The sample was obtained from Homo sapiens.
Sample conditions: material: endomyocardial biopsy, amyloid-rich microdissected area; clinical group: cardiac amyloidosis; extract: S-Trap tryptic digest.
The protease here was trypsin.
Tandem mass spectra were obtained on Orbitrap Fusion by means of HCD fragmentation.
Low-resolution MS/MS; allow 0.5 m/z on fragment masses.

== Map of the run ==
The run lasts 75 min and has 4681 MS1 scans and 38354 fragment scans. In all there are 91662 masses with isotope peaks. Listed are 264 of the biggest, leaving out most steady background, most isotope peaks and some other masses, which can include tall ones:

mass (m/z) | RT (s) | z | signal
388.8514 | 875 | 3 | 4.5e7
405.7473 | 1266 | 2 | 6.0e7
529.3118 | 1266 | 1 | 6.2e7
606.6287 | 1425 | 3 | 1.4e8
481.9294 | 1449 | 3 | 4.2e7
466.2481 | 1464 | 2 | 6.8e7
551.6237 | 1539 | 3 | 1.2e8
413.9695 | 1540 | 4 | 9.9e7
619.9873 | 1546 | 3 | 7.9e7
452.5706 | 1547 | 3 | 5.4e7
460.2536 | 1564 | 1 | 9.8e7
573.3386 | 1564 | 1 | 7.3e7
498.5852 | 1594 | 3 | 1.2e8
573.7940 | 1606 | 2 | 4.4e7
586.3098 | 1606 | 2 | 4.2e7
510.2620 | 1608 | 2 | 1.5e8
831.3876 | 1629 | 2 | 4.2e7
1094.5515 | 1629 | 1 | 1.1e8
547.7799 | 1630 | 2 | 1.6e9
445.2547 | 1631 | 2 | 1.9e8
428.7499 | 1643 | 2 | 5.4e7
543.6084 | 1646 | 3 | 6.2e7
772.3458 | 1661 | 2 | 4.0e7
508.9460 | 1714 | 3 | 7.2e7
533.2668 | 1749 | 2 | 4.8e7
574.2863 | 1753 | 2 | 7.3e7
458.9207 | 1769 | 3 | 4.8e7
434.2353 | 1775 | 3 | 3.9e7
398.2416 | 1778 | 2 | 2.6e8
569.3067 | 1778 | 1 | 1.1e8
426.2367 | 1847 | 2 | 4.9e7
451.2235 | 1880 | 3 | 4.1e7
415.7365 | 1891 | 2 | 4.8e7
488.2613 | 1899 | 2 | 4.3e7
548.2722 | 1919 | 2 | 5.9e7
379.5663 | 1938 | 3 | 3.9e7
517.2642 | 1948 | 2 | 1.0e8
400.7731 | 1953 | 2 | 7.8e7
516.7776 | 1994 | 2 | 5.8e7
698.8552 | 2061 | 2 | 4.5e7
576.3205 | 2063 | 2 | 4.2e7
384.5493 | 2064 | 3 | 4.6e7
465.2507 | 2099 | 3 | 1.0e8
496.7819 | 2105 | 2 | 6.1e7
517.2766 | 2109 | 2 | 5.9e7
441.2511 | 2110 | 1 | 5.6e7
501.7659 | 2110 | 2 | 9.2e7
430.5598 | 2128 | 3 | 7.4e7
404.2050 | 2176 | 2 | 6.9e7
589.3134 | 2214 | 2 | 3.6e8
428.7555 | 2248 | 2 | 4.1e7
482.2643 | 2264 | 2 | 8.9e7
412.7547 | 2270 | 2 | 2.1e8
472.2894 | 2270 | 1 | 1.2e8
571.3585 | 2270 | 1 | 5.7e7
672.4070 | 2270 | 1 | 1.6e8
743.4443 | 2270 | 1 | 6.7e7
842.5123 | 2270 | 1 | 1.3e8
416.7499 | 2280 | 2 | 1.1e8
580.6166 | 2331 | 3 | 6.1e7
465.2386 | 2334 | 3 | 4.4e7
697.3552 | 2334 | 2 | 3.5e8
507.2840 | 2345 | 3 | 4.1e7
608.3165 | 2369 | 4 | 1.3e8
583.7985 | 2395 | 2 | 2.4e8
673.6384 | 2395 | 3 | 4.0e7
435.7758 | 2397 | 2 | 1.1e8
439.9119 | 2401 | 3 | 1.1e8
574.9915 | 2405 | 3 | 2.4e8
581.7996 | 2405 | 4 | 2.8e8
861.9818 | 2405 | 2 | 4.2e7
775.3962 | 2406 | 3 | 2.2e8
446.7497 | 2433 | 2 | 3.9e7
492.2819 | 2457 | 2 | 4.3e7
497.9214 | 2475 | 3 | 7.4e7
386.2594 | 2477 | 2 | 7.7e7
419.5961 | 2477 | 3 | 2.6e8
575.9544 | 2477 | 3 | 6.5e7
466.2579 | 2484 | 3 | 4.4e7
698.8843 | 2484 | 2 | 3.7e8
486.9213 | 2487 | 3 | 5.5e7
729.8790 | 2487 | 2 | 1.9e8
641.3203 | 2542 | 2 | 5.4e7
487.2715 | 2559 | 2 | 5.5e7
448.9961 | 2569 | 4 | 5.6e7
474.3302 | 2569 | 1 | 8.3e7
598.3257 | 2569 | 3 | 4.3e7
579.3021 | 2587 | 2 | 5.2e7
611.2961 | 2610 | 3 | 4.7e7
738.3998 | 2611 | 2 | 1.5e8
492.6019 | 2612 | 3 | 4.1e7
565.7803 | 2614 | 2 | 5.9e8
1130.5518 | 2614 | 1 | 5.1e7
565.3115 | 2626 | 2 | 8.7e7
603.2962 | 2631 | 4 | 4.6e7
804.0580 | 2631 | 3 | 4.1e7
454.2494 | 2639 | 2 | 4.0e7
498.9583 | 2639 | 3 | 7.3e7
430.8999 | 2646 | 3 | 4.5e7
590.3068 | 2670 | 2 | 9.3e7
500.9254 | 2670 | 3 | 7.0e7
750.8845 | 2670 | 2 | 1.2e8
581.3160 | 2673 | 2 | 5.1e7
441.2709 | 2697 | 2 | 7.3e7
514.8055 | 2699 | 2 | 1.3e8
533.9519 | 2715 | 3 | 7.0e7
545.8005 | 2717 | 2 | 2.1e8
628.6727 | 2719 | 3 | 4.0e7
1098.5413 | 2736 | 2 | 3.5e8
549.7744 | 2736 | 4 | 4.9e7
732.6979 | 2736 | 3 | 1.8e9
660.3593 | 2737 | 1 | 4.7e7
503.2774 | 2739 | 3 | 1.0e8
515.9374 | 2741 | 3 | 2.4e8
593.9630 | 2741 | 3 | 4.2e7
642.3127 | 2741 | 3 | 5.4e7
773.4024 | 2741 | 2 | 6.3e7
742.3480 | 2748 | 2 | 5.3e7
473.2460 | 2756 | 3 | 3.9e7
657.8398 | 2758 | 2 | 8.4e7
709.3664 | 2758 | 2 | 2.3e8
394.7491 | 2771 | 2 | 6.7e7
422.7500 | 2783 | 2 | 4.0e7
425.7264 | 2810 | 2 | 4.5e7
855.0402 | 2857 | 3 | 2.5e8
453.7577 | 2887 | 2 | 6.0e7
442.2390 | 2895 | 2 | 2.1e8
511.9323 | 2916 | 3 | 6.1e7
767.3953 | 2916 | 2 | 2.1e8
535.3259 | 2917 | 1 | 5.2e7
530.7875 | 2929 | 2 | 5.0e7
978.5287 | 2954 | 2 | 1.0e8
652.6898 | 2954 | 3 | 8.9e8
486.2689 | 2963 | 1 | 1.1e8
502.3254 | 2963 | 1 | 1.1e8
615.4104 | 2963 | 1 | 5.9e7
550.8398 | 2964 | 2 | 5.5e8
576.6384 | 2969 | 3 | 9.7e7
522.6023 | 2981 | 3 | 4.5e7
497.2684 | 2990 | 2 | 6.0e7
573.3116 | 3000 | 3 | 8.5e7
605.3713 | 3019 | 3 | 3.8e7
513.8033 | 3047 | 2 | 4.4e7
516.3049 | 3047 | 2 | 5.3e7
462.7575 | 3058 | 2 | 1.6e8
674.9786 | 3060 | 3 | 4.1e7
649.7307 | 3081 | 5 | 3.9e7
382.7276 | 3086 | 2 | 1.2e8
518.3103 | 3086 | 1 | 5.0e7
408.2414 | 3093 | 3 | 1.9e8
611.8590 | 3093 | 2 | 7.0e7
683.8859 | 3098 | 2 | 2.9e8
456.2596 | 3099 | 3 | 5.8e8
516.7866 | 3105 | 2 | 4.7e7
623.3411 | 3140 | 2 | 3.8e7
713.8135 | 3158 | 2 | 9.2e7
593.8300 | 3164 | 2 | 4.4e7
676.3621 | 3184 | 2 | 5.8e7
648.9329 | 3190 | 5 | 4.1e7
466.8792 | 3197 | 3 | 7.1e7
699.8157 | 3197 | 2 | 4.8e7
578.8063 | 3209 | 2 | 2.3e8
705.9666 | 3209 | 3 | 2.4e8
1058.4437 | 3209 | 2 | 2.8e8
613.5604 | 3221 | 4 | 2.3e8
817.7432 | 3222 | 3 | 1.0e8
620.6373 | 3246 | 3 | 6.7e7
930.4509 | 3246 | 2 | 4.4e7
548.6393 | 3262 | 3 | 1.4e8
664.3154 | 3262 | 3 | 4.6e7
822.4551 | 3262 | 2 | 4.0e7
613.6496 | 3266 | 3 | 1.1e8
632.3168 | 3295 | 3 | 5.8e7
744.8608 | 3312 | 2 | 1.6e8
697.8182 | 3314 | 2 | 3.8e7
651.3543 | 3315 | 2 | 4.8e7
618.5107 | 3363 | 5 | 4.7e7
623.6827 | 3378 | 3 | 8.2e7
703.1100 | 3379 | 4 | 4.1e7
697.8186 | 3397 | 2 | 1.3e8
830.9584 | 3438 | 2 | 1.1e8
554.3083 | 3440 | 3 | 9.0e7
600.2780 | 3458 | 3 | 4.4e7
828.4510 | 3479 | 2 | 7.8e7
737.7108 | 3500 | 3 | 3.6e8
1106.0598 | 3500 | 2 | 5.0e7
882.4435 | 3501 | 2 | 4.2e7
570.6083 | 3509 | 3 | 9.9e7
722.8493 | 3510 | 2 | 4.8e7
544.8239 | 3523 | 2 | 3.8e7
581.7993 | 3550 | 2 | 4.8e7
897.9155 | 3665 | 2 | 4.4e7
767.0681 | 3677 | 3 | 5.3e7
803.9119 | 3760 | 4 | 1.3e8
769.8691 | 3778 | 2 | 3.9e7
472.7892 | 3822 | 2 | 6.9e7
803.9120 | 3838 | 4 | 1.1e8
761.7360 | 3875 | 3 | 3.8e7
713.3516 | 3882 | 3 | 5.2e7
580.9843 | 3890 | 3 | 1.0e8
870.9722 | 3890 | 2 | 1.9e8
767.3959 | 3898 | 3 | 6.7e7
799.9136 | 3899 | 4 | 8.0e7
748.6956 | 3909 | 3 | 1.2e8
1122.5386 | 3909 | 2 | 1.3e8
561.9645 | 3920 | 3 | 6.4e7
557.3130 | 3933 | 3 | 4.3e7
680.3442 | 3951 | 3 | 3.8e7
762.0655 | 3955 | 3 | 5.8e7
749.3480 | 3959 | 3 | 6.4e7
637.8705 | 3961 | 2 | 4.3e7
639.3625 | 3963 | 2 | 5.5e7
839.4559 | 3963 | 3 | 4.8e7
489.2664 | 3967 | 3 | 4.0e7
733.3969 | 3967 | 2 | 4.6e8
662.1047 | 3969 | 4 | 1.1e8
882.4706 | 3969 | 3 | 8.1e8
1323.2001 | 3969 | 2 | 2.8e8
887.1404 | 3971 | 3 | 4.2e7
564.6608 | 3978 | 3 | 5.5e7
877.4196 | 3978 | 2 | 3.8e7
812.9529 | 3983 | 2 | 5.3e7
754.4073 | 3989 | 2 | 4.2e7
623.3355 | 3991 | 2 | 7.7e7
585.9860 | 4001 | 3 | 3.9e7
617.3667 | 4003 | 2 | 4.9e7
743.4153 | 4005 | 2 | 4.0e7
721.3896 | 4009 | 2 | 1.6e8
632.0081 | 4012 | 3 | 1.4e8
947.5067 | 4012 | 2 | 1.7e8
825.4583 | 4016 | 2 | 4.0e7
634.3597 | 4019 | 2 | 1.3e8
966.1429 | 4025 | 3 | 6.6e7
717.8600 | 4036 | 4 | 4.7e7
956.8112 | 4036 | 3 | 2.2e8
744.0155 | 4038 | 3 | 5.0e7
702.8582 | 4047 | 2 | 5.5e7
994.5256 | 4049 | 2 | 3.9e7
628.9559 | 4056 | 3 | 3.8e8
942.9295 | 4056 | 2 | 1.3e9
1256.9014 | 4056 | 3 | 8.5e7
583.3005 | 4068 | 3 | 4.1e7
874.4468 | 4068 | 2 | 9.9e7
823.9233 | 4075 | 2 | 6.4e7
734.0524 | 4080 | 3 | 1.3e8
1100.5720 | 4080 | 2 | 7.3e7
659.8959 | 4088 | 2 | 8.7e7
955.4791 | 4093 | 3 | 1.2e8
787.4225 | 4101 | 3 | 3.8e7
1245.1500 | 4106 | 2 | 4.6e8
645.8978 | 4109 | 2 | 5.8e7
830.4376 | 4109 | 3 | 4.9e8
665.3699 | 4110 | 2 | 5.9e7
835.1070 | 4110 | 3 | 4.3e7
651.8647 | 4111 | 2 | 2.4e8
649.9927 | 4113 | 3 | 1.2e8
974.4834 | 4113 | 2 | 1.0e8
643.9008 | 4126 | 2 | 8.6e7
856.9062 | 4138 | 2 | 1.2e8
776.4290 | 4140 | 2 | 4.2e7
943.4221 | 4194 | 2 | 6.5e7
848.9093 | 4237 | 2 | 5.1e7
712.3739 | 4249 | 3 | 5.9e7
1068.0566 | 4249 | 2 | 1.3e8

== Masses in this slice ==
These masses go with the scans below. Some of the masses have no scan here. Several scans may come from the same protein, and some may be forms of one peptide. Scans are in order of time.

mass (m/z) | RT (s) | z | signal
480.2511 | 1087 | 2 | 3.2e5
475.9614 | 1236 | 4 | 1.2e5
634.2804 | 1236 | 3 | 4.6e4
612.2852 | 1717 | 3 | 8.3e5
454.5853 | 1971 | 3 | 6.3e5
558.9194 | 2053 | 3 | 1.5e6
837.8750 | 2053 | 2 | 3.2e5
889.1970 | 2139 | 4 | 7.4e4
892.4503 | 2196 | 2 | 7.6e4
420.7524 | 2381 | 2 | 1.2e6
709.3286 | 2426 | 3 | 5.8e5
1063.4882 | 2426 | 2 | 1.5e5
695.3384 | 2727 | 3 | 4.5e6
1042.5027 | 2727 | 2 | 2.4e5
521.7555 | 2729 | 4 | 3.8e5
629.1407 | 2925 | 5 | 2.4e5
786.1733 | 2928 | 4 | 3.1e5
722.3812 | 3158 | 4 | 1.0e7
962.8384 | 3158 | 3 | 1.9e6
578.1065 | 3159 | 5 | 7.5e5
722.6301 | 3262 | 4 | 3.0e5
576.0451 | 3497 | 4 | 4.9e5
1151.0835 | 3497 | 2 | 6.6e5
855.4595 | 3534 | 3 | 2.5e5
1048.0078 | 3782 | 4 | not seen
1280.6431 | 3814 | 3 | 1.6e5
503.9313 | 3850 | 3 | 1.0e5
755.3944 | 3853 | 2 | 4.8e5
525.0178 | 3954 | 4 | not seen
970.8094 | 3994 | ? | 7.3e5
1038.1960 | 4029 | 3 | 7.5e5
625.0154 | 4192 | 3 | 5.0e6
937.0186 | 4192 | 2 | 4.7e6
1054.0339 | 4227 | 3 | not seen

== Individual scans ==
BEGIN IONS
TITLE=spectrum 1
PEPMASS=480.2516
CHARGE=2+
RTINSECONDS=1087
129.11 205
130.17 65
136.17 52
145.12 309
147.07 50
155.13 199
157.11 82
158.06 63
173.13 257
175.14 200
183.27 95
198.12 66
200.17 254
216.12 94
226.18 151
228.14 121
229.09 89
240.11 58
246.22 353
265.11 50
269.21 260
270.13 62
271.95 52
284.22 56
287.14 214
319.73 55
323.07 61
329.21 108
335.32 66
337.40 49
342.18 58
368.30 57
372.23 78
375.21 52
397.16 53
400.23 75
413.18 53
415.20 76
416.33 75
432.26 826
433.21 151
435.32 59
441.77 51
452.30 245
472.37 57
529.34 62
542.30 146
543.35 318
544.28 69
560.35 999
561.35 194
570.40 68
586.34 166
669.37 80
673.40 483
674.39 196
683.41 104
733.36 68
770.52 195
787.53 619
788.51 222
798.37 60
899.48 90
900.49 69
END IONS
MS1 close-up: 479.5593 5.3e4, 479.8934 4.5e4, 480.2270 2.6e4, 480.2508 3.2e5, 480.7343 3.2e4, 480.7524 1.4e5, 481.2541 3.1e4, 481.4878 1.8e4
Matched peaks: 145.12 is a2+, 155.13 is b2-H2O+, 157.11 is y1-H2O+, 173.13 is b2+, 175.14 is y1+, 228.14 is y2-H2O+, 246.22 is y2+, 269.21 is b3-H2O+, 287.14 is b3+, 337.40 is y6++, 372.23 is a4+, 375.21 is y3+, 400.23 is b4+, 415.20 is y4-NH3+, 432.26 is y4+, 433.21 is y4+ iso1, 542.30 is y5-H2O+, 560.35 is y5+, 561.35 is y5+ iso1, 673.40 is y6+, 674.39 is y6+ iso1, 787.53 is y7+, 788.51 is y7+ iso1
Proposed sequence: ATNLQGEAR
ID confidence: almost certain
Protein: Myosin-binding protein C, cardiac-type (MYBPC3, Q14896)

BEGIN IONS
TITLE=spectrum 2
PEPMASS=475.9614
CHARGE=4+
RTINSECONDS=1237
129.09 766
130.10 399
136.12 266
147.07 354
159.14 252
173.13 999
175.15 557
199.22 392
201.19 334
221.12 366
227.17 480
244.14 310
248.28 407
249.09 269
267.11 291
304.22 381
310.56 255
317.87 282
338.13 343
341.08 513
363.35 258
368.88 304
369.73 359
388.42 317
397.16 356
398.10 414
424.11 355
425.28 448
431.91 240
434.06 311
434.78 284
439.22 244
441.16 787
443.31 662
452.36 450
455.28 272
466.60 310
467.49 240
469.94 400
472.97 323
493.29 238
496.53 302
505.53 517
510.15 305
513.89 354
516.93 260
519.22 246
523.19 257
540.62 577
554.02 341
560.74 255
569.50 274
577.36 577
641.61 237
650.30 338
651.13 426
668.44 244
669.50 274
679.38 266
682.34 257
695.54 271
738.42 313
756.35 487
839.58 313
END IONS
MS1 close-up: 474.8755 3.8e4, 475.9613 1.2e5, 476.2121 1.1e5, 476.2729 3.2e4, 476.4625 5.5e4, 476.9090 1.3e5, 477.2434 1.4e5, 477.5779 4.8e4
Matched peaks: 173.13 is a2+, 175.15 is y1+, 201.19 is b2+, 244.14 is a3+, 304.22 is y2+, 441.16 is y3+, 455.28 is y11+++, 516.93 is y8-H2O++, 569.50 is y9++, 669.50 is y5+, 682.34 is y11++, 756.35 is y6+
Proposed sequence: ISAEHPESM(ox)M(ox)SEVHER
ID confidence: almost certain
Protein: Coiled-coil domain-containing protein 141 (CCDC141, Q6ZP82)

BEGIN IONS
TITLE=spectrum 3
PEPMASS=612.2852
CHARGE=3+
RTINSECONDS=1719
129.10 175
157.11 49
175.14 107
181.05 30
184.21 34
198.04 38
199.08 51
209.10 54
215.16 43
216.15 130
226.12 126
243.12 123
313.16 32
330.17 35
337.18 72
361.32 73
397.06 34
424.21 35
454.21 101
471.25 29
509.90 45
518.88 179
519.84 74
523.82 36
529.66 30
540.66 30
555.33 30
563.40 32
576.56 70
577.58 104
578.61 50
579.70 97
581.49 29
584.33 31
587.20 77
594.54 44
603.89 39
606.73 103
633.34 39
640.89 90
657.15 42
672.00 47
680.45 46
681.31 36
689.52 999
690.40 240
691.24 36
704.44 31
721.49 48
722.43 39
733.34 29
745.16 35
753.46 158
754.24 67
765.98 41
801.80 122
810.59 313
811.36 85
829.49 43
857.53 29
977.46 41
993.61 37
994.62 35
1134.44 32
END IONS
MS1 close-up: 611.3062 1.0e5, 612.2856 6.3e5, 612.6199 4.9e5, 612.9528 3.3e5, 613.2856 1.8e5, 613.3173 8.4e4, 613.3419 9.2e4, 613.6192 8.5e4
Matched peaks: 175.14 is y1+, 198.04 is b2-H2O+, 199.08 is b2-NH3+, 216.15 is b2+, 330.17 is b3+, 454.21 is y7++, 518.88 is y8++, 555.33 is b5+, 640.89 is y10++, 689.52 is y11++, 721.49 is y5+, 753.46 is y12++, 801.80 is y13-H2O++ or y13-NH3++, 810.59 is y13++
Proposed sequence: SQNKPEDEADEW(kyn)ARR
ID confidence: more likely than not
Protein: LIM domain-binding protein 3 (LDB3, O75112), if the peptide is right

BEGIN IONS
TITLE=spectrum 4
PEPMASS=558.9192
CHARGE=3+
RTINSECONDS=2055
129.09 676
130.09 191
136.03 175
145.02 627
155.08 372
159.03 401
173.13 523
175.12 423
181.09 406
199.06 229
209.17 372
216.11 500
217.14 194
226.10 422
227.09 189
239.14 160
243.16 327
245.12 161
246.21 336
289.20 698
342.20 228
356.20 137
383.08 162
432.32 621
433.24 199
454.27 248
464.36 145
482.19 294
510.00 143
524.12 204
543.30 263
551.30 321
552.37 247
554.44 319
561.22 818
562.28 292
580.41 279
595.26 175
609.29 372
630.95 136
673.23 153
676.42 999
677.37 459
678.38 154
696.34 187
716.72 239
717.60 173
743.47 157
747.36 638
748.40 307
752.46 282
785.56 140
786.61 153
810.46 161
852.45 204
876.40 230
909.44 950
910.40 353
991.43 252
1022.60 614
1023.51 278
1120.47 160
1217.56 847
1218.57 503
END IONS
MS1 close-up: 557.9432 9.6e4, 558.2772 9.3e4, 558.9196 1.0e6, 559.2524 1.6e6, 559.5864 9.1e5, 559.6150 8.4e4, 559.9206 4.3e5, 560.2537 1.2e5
Matched peaks: 159.03 is immonium W, 175.12 is y1+, 199.06 is b2-NH3+, 216.11 is b2+, 246.21 is y2+, 432.32 is y3+, 433.24 is y3+ iso1, 543.30 is y4-H2O+, 561.22 is y4+, 562.28 is y4+ iso1, 609.29 is y10++, 673.23 is y11++, 676.42 is y5+, 677.37 is y5+ iso1, 747.36 is y6+, 748.40 is y6+ iso1, 785.56 is y13-H2O++, 876.40 is y7+, 991.43 is y8+, 1120.47 is y9+, 1217.56 is y10+, 1218.57 is y10+ iso1
Proposed sequence: SQNKPEDEADEWAR
ID confidence: almost certain
Protein: LIM domain-binding protein 3 (LDB3, O75112)

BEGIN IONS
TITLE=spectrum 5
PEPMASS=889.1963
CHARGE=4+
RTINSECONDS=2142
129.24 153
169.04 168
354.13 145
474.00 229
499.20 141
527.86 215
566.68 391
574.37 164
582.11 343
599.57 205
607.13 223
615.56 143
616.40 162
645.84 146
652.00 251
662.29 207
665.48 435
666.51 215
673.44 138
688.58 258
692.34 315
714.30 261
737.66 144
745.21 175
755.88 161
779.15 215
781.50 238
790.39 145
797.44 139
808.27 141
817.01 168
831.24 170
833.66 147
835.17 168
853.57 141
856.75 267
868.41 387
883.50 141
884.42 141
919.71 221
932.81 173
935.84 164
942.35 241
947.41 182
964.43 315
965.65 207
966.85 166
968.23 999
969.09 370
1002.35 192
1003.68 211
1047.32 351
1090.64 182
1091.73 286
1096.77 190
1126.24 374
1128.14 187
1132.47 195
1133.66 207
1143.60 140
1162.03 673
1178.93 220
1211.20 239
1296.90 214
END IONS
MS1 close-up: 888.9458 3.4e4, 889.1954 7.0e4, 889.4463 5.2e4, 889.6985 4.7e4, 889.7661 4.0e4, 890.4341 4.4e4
Matched peaks: 566.68 is b11++, 616.40 is b12++, 645.84 is y19+++, 652.00 is b13++, 665.48 is y6+, 666.51 is y6+ iso1, 714.30 is b7+, 790.39 is y8-NH3+, 833.66 is y16++, 919.71 is y18++, 947.41 is b9-NH3+ or y29+++, 964.43 is b9+, 968.23 is y19++, 1003.68 is y20++, 1047.32 is y21++, 1090.64 is y11+ or y22++, 1126.24 is y23++, 1132.47 is b11+, 1162.03 is y24++, 1211.20 is y25++, 1296.90 is b26++
Proposed sequence: SRPQASSYSPAVAASSAPATHTSYSEGPAAPAPKPR as its M+1 isotope
ID confidence: highly likely
Protein: a variant or close relative of LIM domain-binding protein 3 (LDB3, O75112)

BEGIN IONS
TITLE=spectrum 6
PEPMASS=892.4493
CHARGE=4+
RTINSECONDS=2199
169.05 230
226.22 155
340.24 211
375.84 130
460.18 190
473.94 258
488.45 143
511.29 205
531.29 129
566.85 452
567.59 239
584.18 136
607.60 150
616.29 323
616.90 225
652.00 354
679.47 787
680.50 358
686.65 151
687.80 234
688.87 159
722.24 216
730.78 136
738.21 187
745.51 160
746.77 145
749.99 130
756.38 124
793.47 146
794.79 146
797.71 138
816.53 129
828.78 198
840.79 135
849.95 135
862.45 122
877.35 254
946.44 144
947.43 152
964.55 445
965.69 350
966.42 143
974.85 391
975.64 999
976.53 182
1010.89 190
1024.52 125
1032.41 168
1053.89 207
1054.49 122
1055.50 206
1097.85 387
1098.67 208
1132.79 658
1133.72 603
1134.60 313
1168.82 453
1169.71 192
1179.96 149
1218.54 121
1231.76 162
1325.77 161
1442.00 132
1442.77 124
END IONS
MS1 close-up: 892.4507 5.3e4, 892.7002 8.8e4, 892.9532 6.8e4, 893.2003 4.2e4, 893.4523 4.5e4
Matched peaks: 226.22 is b2-H2O+, 340.24 is y6++, 375.84 is y7++, 488.45 is y10++, 511.29 is y4+, 531.29 is b10++, 566.85 is b11++, 616.29 is b12++, 652.00 is b13++, 679.47 is y6+, 680.50 is y6+ iso1, 877.35 is b8+, 946.44 is b9-H2O+, 947.43 is b9-NH3+, 964.55 is b9+, 965.69 is b9+ iso1, 974.85 is y19++, 975.64 is y10+, 976.53 is y10+ iso1, 1010.89 is y20++, 1054.49 is y21++ or b22-H2O++, 1097.85 is y22++, 1132.79 is b11+ or y23++, 1168.82 is y24++, 1218.54 is y25++, 1231.76 is b12+
Proposed sequence: SRPQASSYSPAVAASSAPATHTSYSEGPAAPAPK(me)PR
ID confidence: highly likely
Protein: a variant or close relative of LIM domain-binding protein 3 (LDB3, O75112)

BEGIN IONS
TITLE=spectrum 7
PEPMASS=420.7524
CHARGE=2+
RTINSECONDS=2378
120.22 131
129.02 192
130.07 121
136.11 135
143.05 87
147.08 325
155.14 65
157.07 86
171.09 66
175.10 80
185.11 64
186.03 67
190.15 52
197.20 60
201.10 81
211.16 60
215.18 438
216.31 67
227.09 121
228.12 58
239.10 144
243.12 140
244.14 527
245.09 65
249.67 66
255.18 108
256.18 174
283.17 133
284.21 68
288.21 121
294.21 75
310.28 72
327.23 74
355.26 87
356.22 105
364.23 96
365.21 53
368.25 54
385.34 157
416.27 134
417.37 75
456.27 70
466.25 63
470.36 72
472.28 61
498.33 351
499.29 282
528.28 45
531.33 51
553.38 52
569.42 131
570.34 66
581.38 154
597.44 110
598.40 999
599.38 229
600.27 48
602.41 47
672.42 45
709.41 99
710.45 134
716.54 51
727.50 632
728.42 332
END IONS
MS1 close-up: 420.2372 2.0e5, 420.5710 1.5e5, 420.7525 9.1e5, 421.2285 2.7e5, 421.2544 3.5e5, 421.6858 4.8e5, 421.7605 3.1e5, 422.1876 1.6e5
Matched peaks: 129.02 is y1-H2O+, 147.08 is y1+, 215.18 is a2+, 227.09 is y2-NH3+, 243.12 is b2+, 244.14 is y2+, 364.23 is y6++, 470.36 is a4+, 498.33 is b4+, 499.29 is y4+, 569.42 is a5+, 581.38 is y5-NH3+, 597.44 is b5+, 598.40 is y5+, 599.38 is y5+ iso1, 709.41 is y6-H2O+, 727.50 is y6+, 728.42 is y6+ iso1
Proposed sequence: LEVRVPQ
ID confidence: almost certain
Protein: Myosin-binding protein C, cardiac-type (MYBPC3, Q14896) (or a close relative)

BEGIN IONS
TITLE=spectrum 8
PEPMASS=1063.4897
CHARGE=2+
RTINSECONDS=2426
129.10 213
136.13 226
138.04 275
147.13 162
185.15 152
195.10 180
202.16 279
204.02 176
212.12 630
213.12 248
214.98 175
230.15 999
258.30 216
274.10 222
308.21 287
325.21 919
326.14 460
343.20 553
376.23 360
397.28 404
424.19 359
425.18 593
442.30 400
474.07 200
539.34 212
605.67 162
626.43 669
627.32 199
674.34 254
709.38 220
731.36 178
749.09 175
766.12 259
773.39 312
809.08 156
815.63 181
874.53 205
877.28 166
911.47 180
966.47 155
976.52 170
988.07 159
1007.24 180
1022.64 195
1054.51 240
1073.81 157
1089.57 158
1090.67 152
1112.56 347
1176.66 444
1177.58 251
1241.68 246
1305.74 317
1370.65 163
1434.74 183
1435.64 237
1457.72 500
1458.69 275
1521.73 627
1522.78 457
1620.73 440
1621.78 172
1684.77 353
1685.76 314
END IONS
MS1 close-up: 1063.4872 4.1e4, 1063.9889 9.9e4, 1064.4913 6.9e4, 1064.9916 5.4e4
Matched peaks: 129.10 is y1-H2O+, 136.13 is immonium Y, 147.13 is y1+, 202.16 is a2+, 212.12 is b2-H2O+, 230.15 is b2+, 325.21 is b3-H2O+, 343.20 is b3+, 376.23 is y3+, 442.30 is b4+, 539.34 is y4+, 626.43 is y5+, 627.32 is y5+ iso1, 674.34 is b6-H2O+, 773.39 is y6+, 874.53 is y7+, 1054.51 is parent-H2O++, 1089.57 is y9+, 1176.66 is y10+, 1177.58 is y10+ iso1, 1305.74 is y11+, 1434.74 is y12+, 1521.73 is y13+, 1522.78 is y13+ iso1, 1684.77 is y14+, 1685.76 is y14+ iso1
Proposed sequence: QTIVYSEESNTTM(ox)SYTQK
ID confidence: almost certain
Protein: Isoform 10 of Sorbin and SH3 domain-containing protein 2 (SORBS2, O94875-10)

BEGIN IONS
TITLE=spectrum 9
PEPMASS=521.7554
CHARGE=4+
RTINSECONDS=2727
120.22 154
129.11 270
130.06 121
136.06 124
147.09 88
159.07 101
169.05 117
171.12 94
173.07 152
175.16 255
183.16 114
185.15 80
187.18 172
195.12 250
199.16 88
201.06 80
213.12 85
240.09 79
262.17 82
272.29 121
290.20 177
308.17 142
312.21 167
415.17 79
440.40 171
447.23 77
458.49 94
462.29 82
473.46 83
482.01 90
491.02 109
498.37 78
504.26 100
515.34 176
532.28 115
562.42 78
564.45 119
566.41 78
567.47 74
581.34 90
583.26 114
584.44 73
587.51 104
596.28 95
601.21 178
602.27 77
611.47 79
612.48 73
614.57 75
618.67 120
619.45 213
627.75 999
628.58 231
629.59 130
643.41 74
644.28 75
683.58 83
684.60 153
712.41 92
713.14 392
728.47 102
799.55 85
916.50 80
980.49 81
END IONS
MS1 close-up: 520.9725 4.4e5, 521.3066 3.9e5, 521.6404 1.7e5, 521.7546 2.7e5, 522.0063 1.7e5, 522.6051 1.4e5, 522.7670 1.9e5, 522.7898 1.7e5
Matched peaks: 120.22 is immonium F, 173.07 is a2+, 175.16 is y1+, 183.16 is b2-H2O+, 201.06 is b2+, 312.21 is y2+, 447.23 is y7++, 491.02 is y8++, 498.37 is y4+, 564.45 is y9++, 583.26 is b6-H2O+, 587.51 is b12-H2O++, 596.28 is b12++, 601.21 is b6+, 602.27 is b6+ iso1, 643.41 is y11++, 799.55 is b8+, 980.49 is y8+
Proposed sequence: LSNTQGVVSAFSTM(ox)M(ox)SVHR
ID confidence: almost certain
Protein: ATP synthase peripheral stalk subunit OSCP, mitochondrial (ATP5PO, P48047)

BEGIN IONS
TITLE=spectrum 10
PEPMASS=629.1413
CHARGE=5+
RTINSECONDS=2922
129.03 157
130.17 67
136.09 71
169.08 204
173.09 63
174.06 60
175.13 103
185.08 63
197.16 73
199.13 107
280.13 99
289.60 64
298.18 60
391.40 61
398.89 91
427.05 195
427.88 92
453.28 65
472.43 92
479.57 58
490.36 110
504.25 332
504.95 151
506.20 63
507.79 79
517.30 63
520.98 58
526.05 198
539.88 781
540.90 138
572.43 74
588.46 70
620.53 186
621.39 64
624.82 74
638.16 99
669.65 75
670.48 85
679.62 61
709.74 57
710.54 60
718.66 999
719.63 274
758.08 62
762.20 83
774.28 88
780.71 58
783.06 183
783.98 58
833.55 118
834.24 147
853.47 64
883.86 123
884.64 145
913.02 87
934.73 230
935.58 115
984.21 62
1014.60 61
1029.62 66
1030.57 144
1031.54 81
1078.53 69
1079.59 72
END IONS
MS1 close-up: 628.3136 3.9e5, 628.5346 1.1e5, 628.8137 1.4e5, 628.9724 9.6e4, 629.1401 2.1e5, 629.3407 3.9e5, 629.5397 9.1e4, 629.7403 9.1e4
Matched peaks: 129.03 is b2++, 175.13 is y1+, 398.89 is b7++, 504.25 is b10++, 539.88 is b11++, 588.46 is b12++, 620.53 is y10++, 638.16 is b13++, 718.66 is y12++, 783.06 is y13++ or y22+++, 833.55 is y14++, 853.47 is b8+, 883.86 is y15++, 934.73 is y16++, 984.21 is y17++, 1078.53 is b11+
Proposed sequence: VRAHNM(ox)AGPGAPVTTTEPVTVQEILQRPR
ID confidence: almost certain
Protein: Myosin-binding protein C, cardiac-type (MYBPC3, Q14896)

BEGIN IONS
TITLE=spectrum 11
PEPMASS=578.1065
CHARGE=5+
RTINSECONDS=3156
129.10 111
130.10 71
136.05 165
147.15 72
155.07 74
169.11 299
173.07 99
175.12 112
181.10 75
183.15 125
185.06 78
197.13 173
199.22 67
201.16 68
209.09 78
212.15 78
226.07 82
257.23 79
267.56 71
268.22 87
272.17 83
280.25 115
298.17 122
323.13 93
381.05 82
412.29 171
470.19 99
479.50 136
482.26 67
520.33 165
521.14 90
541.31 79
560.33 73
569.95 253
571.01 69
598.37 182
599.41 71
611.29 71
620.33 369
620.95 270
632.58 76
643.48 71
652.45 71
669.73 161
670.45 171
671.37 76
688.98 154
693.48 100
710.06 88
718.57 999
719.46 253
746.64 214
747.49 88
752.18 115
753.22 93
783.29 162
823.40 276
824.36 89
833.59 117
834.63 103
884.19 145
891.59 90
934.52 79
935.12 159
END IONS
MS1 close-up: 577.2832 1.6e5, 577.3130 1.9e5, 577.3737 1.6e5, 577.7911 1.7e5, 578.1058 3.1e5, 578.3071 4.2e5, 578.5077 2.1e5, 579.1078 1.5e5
Against scan 10, the neutral mass is about 255.17 Da lighter. Shared peaks include scan 10's y1+, y10++, y12++, y14++, y15++ and y16++. Shifted by that mass, divided by the ion's charge: scan 10's b8+ to 598.37 (b6+ here), b11+ to 823.40 (b9+ here), b11++ to 412.29 (b9++ here).
Matched peaks: 175.12 is y1+, 181.10 is a2+, 209.09 is b2+, 272.17 is y2+, 323.13 is b3+, 412.29 is b9++, 470.19 is b4+, 520.33 is y8++, 541.31 is b5+, 569.95 is y9++, 598.37 is b6+, 599.41 is b6+ iso1, 611.29 is b13++, 620.33 is y10++, 652.45 is y5-NH3+, 688.98 is y18+++, 718.57 is y12++, 783.29 is y13++, 823.40 is b9+, 824.36 is b9+ iso1, 833.59 is y14++, 884.19 is y15++, 934.52 is y16++
Proposed sequence: AHNM(ox)AGPGAPVTTTEPVTVQEILQRPR
ID confidence: almost certain
Protein: Myosin-binding protein C, cardiac-type (MYBPC3, Q14896)

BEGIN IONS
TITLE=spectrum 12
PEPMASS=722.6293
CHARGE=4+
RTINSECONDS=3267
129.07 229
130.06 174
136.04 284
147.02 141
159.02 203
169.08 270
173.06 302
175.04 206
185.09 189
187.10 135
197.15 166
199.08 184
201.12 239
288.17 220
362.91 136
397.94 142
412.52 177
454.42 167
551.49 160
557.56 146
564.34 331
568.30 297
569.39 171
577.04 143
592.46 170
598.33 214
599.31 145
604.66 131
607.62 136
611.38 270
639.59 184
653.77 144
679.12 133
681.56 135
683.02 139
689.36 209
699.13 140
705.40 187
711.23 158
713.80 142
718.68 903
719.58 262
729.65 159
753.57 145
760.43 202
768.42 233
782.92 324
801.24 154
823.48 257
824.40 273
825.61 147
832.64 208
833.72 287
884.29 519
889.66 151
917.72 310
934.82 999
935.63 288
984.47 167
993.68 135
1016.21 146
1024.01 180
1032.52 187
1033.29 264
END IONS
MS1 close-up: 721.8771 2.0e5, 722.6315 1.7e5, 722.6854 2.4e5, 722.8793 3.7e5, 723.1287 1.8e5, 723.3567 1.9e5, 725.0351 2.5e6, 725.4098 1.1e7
Matched peaks: 175.04 is y1+, 782.92 is y13++ or y22+++, 824.40 is b9+, 833.72 is y14++, 884.29 is y15++, 934.82 is y16++, 984.47 is y17++, 1032.52 is y18++
Proposed sequence: AHN(deam)M(ox)AGPGAPVTTTEPVTVQEILQRPR
ID confidence: less likely
Lower-ranked matches: AHNM(ox)AGPGAPVTTTEPVTVQEILQRPR as its M+1 isotope, less likely; AHN(deam)MAGP(ox)GAPVTTTEPVTVQEILQRPR, less likely; AHNM(ox)AGPGAPVTTTEPVTVQEILQ(deam)RPR, less likely
Protein: Myosin-binding protein C, cardiac-type (MYBPC3, Q14896), if the peptide is right

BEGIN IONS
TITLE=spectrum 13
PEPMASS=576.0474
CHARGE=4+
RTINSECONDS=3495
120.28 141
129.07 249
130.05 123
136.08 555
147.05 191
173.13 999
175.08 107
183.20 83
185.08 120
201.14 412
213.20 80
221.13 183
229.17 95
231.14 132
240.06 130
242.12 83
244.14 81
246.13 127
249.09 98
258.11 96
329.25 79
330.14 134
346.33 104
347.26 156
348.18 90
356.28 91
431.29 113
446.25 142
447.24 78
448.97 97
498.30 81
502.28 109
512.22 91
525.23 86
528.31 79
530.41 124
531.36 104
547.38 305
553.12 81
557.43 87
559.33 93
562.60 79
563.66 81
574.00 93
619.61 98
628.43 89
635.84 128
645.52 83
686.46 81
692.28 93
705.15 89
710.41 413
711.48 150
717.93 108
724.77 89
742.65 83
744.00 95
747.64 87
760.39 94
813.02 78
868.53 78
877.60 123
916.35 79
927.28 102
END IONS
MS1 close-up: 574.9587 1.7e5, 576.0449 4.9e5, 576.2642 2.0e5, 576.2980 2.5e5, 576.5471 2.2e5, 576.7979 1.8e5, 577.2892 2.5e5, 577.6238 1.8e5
Matched peaks: 129.07 is y1-H2O+, 136.08 is immonium Y, 147.05 is y1+, 173.13 is a2+, 201.14 is b2+, 229.17 is y2-NH3+, 246.13 is y2+, 329.25 is y3-H2O+, 330.14 is b3-H2O+ or y3-NH3+, 347.26 is y3+, 446.25 is y4+, 498.30 is y9++, 547.38 is y5+, 710.41 is y6+, 711.48 is y6+ iso1, 813.02 is y15++, 868.53 is y16-H2O++, 877.60 is y16++, 916.35 is b9-H2O+, 927.28 is y17++
Proposed sequence: SIFTVEGAEKEDEGVYTVTVK
ID confidence: almost certain
Protein: Myosin-binding protein C, cardiac-type (MYBPC3, Q14896)

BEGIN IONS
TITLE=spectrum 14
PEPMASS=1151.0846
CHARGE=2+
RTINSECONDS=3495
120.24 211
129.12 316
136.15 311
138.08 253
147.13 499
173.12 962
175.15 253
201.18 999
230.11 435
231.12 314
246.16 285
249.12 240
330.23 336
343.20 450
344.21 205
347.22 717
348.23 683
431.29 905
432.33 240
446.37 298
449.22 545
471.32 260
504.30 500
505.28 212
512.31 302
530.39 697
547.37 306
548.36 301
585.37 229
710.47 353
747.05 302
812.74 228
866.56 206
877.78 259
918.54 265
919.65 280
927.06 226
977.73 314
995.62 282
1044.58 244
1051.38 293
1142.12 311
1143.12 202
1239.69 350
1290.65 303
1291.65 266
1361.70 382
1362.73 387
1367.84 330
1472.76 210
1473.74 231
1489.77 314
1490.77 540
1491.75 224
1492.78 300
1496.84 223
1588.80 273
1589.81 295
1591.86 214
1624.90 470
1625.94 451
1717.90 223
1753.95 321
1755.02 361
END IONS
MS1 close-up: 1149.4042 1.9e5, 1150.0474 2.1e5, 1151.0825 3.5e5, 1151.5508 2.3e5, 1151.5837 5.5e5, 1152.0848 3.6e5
The same neutral mass as scan 13, at another charge and at about the same time. Shared peaks include that scan's y1+, y2+, y3+, y4+, y5+, y6+, y16++ and y17++.
Matched peaks: 120.24 is immonium F, 129.12 is y1-H2O+, 136.15 is immonium Y, 147.13 is y1+, 173.12 is a2+, 201.18 is b2+, 246.16 is y2+, 330.23 is b3-H2O+, 347.22 is y3+, 431.29 is b4-H2O+, 432.33 is b4-H2O+ iso1, 446.37 is y4+, 449.22 is b4+, 530.39 is b5-H2O+, 547.37 is y5+, 710.47 is y6+, 747.05 is b14++, 866.56 is y8+, 877.78 is y16++, 919.65 is b17-H2O++, 927.06 is y17++, 977.73 is y18++, 995.62 is y9+, 1044.58 is b10-H2O+, 1051.38 is y19++, 1142.12 is parent-H2O++, 1239.69 is y11+, 1367.84 is y12+, 1492.78 is b14+, 1496.84 is y13+, 1591.86 is b15+, 1624.90 is y15+, 1625.94 is y15+ iso1, 1753.95 is y16+, 1755.02 is y16+ iso1
Proposed sequence: SIFTVEGAEKEDEGVYTVTVK
ID confidence: almost certain
Protein: Myosin-binding protein C, cardiac-type (MYBPC3, Q14896)

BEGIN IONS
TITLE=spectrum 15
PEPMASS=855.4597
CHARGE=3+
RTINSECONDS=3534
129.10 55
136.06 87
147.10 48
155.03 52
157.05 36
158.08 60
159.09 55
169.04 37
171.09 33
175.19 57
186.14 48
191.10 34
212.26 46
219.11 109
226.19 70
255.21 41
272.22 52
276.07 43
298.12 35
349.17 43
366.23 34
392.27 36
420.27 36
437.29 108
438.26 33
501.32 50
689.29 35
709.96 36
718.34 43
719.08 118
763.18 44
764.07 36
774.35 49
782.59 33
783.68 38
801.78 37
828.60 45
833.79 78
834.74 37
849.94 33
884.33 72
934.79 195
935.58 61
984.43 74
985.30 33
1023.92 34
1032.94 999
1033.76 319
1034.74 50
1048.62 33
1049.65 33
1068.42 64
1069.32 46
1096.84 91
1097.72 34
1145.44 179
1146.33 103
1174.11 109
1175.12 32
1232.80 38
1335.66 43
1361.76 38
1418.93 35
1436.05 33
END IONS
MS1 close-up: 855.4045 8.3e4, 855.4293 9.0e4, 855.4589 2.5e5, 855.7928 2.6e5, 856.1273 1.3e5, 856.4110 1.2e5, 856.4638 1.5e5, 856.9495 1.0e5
Against scan 11, this peptide measures about 322.14 Da lighter. The peaks in common include scan 11's y1+, y2+, y14++, y15++ and y16++. Shifted by that mass: that scan's b5+ to 219.11 (b2+ here), b6+ to 276.07 (b3+ here), b9+ to 501.32 (b6+ here).
Matched peaks: 175.19 is y1+, 191.10 is a2+, 219.11 is b2+, 255.21 is y2-NH3+, 272.22 is y2+, 276.07 is b3+, 501.32 is b6+, 782.59 is y6+, 833.79 is y14++, 884.33 is y15++, 934.79 is y16++, 1032.94 is y18++, 1068.42 is y19++, 1096.84 is y20++, 1145.44 is y21++, 1174.11 is y22++, 1436.05 is y12+
Proposed sequence: M(ox)AGPGAPVTTTEPVTVQEILQRPR
ID confidence: almost certain
Protein: Myosin-binding protein C, cardiac-type (MYBPC3, Q14896)

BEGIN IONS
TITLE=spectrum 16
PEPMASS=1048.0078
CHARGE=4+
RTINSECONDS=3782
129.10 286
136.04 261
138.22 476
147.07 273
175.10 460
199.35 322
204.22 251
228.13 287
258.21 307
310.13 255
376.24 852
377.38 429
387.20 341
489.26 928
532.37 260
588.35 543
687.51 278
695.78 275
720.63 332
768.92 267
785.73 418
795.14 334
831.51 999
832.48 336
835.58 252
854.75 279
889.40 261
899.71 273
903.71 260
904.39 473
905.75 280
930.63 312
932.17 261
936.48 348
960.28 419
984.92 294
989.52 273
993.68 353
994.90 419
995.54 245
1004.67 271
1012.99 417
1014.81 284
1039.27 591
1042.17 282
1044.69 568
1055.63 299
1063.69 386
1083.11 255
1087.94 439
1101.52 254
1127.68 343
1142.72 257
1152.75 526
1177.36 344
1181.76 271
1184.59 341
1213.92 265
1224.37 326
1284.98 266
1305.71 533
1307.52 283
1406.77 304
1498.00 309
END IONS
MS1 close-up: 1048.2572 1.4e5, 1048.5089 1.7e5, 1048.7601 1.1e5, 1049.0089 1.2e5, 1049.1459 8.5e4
Matched peaks: 175.10 is y1+, 258.21 is b3+, 376.24 is y3+, 387.20 is b4+, 489.26 is y4+, 588.35 is y5+, 831.51 is y7+, 832.48 is y7+ iso1, 854.75 is b16++, 930.63 is y8+, 1044.69 is y9+, 1142.72 is y20++, 1177.36 is b21++, 1305.71 is y11+, 1406.77 is y12+
Proposed sequence: AADEVAEGKLNDHFPLVVW(diox)QTGSGTQTNM(ox)NVNEVISNR
ID confidence: more likely than not
Protein: Fumarate hydratase, mitochondrial (FH, P07954), if the peptide is right

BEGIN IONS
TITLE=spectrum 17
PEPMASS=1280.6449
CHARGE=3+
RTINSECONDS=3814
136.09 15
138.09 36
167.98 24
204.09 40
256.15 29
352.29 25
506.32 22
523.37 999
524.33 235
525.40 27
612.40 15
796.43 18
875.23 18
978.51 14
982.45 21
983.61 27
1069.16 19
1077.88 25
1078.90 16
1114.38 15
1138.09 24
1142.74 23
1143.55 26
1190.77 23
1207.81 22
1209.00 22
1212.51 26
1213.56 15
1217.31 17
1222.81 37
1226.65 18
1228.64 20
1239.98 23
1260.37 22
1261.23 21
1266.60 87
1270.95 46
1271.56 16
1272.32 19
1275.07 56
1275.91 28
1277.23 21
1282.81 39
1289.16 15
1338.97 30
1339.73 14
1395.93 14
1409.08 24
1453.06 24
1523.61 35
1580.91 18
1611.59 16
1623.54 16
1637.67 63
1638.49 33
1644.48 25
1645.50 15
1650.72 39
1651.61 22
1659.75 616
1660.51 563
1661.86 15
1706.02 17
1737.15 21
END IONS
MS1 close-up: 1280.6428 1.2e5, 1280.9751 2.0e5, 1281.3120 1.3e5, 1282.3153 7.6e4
Matched peaks: 256.15 is b3+, 352.29 is y3-NH3+, 506.32 is y5-NH3+, 523.37 is y5+, 524.33 is y5+ iso1, 1239.98 is y24++, 1266.60 is y13-NH3+, 1338.97 is y26++, 1659.75 is b33++
Proposed sequence: ASPGTPGTPELRPTFSPAFSRPSAFSSLAEASDPGPPR
ID confidence: about even
Protein: LIM domain-binding protein 3 (LDB3, O75112), if the peptide is right

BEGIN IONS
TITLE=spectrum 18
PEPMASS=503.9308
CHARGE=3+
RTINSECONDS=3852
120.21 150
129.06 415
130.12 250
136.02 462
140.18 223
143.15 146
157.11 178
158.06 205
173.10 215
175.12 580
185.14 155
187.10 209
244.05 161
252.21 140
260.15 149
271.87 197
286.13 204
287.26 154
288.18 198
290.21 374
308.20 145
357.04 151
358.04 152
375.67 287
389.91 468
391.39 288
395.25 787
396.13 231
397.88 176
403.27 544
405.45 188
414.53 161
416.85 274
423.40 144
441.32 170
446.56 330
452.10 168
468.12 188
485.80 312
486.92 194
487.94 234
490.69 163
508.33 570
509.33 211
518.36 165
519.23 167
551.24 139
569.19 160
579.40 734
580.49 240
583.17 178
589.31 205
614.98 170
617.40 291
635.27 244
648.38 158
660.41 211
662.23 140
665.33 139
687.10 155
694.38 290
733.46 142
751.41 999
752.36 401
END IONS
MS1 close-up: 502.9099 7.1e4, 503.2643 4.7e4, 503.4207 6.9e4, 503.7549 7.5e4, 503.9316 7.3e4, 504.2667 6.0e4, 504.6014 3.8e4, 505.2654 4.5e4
Matched peaks: 136.02 is immonium Y, 143.15 is b2+, 157.11 is y1-H2O+, 175.12 is y1+, 290.21 is b3+ or y5++, 395.25 is y3+, 396.13 is y3+ iso1, 403.27 is b4+, 508.33 is y4+, 509.33 is y4+ iso1, 579.40 is y5+, 580.49 is y5+ iso1, 660.41 is b7+, 694.38 is y6+, 751.41 is y7+, 752.36 is y7+ iso1
Proposed sequence: AAM(ox)LLGSVGDALGYR
ID confidence: almost certain
Protein: Inactive ADP-ribosyltransferase ARH2 (ADPRHL1, Q8NDY3)

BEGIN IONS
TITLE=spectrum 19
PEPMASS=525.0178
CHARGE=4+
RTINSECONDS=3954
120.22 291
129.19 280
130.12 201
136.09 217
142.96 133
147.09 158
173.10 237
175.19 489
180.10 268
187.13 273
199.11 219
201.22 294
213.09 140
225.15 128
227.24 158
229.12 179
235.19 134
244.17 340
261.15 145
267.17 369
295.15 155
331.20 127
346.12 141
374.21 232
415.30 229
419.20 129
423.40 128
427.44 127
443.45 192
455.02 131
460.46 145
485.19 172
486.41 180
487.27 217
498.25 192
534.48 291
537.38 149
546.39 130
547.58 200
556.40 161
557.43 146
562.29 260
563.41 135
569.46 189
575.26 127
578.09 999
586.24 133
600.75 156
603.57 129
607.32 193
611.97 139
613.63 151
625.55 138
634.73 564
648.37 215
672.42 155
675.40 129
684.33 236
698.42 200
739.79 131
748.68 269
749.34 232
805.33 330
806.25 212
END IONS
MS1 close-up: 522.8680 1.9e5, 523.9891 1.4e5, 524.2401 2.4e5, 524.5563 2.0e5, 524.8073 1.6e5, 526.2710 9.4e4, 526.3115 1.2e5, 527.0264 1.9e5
Matched peaks: 136.09 is immonium Y, 175.19 is y1+, 244.17 is y4++ or y2-H2O+, 374.21 is b3-H2O+, 487.27 is y4+, 578.09 is b10++, 634.73 is b12++, 805.33 is b7+ or b15++
Proposed sequence: EYVVKEGDHPGGLLDQPSR as its M+1 isotope
ID confidence: about even
Protein: Ankyrin-3 (ANK3, Q12955), if the peptide is right

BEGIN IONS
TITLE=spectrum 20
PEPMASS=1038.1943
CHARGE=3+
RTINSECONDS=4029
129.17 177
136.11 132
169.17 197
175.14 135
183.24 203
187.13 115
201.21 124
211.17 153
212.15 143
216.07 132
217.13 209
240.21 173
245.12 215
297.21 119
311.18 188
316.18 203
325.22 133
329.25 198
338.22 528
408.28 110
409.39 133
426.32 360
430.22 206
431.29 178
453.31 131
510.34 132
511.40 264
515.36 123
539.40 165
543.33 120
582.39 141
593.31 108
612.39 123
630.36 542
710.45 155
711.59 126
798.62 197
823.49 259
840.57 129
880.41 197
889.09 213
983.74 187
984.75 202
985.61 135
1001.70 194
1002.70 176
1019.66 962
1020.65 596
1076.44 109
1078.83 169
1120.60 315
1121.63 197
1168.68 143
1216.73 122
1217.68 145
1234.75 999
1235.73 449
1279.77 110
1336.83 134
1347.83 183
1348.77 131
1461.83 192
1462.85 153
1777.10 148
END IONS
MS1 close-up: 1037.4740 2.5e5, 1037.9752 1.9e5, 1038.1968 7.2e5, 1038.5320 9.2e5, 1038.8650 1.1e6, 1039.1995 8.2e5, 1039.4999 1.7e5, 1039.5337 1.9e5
Matched peaks: 136.11 is immonium Y, 175.14 is y1+, 187.13 is a2+, 311.18 is b3-H2O+, 329.25 is b3+, 338.22 is y2+, 408.28 is b4-H2O+, 426.32 is b4+, 453.31 is y3+, 510.34 is y8++, 511.40 is a5+, 539.40 is b5+, 582.39 is y4+, 710.45 is y5+, 823.49 is y6+, 840.57 is y14++, 889.09 is y15++, 1019.66 is y8+, 1020.65 is y8+ iso1, 1120.60 is y9+, 1121.63 is y9+ iso1, 1168.68 is b12+, 1216.73 is y10-H2O+, 1217.68 is y10-NH3+, 1234.75 is y10+, 1235.73 is y10+ iso1, 1336.83 is b14+, 1347.83 is y11+, 1348.77 is y11+ iso1, 1461.83 is y12+, 1462.85 is y12+ iso1, 1777.10 is y15+
Proposed sequence: ITNPLPAASSTDPAPFANINTPVLQEDYR
ID confidence: almost certain
Protein: Isoform 10 of Sorbin and SH3 domain-containing protein 2 (SORBS2, O94875-10)

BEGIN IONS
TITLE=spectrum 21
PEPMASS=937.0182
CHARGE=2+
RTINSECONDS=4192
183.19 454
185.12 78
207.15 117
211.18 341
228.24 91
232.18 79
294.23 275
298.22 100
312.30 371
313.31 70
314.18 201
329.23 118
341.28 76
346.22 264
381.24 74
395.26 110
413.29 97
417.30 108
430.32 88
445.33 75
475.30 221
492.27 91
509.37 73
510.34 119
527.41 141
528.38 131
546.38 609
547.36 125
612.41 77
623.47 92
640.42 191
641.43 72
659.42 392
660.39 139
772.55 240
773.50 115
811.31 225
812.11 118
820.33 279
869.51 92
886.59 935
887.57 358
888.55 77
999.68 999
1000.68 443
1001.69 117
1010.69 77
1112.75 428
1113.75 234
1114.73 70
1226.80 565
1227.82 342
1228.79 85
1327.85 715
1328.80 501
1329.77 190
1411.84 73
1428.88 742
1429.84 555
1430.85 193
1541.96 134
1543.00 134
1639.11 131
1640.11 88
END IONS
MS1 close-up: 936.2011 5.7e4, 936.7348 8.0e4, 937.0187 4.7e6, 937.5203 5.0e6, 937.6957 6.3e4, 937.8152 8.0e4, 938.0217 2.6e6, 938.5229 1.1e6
Matched peaks: 207.15 is a2+, 232.18 is y2+, 314.18 is b3-H2O+, 329.23 is y3-NH3+, 346.22 is y3+, 417.30 is a4+, 445.33 is b4+, 475.30 is y4+, 546.38 is y5+ or b5+, 659.42 is y6+, 660.39 is y6+ iso1, 772.55 is y7+, 773.50 is y7+ iso1, 820.33 is y15++, 869.51 is y8-NH3+, 886.59 is y8+, 887.57 is y8+ iso1, 999.68 is y9+, 1000.68 is y9+ iso1, 1112.75 is y10+, 1113.75 is y10+ iso1, 1226.80 is y11+, 1227.82 is y11+ iso1, 1327.85 is y12+, 1328.80 is y12+ iso1, 1411.84 is y13-NH3+, 1428.88 is y13+, 1429.84 is y13+ iso1, 1541.96 is y14+, 1543.00 is y14+ iso1, 1639.11 is y15+, 1640.11 is y15+ iso1
Proposed sequence: FSPLTTNLINLLAENGR
ID confidence: almost certain
Protein: ATP synthase peripheral stalk subunit OSCP, mitochondrial (ATP5PO, P48047)

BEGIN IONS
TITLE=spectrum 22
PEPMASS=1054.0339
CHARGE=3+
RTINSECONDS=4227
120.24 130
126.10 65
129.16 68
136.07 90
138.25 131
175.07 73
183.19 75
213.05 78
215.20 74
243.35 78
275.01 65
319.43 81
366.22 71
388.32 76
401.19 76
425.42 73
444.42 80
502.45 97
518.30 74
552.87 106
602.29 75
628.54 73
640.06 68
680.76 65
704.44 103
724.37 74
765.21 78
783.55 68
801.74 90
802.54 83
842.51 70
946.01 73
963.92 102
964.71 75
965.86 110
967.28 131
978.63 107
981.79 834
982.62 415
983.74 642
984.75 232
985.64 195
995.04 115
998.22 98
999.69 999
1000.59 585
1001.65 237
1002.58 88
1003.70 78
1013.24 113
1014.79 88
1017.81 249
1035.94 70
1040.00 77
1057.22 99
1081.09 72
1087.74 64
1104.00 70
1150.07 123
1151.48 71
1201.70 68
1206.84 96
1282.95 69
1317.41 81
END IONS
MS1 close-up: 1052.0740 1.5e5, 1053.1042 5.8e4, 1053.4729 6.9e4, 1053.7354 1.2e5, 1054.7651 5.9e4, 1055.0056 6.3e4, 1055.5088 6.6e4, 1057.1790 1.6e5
Matched peaks: -
Proposed sequence: no reliable match

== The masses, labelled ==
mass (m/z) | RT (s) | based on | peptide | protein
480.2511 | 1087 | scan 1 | ATNLQGEAR | MYBPC3
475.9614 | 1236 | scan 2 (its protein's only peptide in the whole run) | ISAEHPESM(ox)M(ox)SEVHER | CCDC141 (rests on one peptide)
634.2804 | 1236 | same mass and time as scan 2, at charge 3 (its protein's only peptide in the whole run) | ISAEHPESM(ox)M(ox)SEVHER | CCDC141 (rests on one peptide)
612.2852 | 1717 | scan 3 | SQNKPEDEADEW(kyn)ARR (uncertain) | LDB3, if the peptide is right
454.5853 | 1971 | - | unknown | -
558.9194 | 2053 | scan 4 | SQNKPEDEADEWAR | LDB3
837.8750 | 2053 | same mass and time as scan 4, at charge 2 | SQNKPEDEADEWAR | LDB3
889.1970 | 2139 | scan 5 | SRPQASSYSPAVAASSAPATHTSYSEGPAAPAPKPR as its M+1 isotope | a variant or close relative of LDB3
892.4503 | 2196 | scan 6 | SRPQASSYSPAVAASSAPATHTSYSEGPAAPAPK(me)PR | a variant or close relative of LDB3
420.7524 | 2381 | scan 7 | LEVRVPQ | MYBPC3 (or a close relative)
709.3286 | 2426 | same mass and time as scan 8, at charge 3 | QTIVYSEESNTTM(ox)SYTQK | SORBS2
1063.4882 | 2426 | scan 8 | QTIVYSEESNTTM(ox)SYTQK | SORBS2
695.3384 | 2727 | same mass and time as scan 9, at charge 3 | LSNTQGVVSAFSTM(ox)M(ox)SVHR | ATP5PO
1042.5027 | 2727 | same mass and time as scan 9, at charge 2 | LSNTQGVVSAFSTM(ox)M(ox)SVHR | ATP5PO
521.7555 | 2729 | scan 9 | LSNTQGVVSAFSTM(ox)M(ox)SVHR | ATP5PO
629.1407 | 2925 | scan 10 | VRAHNM(ox)AGPGAPVTTTEPVTVQEILQRPR | MYBPC3
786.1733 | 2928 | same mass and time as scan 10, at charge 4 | VRAHNM(ox)AGPGAPVTTTEPVTVQEILQRPR | MYBPC3
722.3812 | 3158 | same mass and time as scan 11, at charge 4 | AHNM(ox)AGPGAPVTTTEPVTVQEILQRPR | MYBPC3
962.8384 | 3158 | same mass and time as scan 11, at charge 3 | AHNM(ox)AGPGAPVTTTEPVTVQEILQRPR | MYBPC3
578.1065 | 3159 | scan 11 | AHNM(ox)AGPGAPVTTTEPVTVQEILQRPR | MYBPC3
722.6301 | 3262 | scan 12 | AHN(deam)M(ox)AGPGAPVTTTEPVTVQEILQRPR (only a guess) | MYBPC3, if the peptide is right
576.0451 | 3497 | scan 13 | SIFTVEGAEKEDEGVYTVTVK | MYBPC3
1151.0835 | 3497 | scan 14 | SIFTVEGAEKEDEGVYTVTVK | MYBPC3
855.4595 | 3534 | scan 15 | M(ox)AGPGAPVTTTEPVTVQEILQRPR | MYBPC3
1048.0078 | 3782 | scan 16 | AADEVAEGKLNDHFPLVVW(diox)QTGSGTQTNM(ox)NVNEVISNR (uncertain) | FH, if the peptide is right
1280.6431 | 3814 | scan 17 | ASPGTPGTPELRPTFSPAFSRPSAFSSLAEASDPGPPR (uncertain) | LDB3, if the peptide is right
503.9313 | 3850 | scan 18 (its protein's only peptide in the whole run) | AAM(ox)LLGSVGDALGYR | ADPRHL1 (rests on one peptide)
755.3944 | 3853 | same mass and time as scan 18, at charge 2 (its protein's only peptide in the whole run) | AAM(ox)LLGSVGDALGYR | ADPRHL1 (rests on one peptide)
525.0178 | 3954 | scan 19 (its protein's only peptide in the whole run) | EYVVKEGDHPGGLLDQPSR as its M+1 isotope (only a guess) | ANK3, if the peptide is right (rests on one peptide)
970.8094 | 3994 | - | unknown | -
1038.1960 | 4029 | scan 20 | ITNPLPAASSTDPAPFANINTPVLQEDYR | SORBS2
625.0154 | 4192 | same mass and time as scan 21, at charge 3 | FSPLTTNLINLLAENGR | ATP5PO
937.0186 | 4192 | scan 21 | FSPLTTNLINLLAENGR | ATP5PO
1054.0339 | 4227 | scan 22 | unknown | -

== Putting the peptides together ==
- Scans 1, 7, 10, 11, 13, 14 and 15: 6 peptides of Myosin-binding protein C, cardiac-type (MYBPC3, Q14896). These scans cover residues 734-754, 944-972, 1255-1263 and 1268-1274 of its 1274 residues. 1 of the peptides could also come from a close relative. Scan 12 may belong here too.
- Scans 4, 5 and 6: 2 peptides of LIM domain-binding protein 3 (LDB3, O75112) or of its close relatives. Scans 3 and 17 may belong here too.
- Scans 8 and 20: 2 peptides of Isoform 10 of Sorbin and SH3 domain-containing protein 2 (SORBS2, O94875-10). These scans cover residues 9-55 of its 824 residues.
- Scans 9 and 21: 2 peptides of ATP synthase peripheral stalk subunit OSCP, mitochondrial (ATP5PO, P48047). These scans cover residues 101-136 of its 213 residues.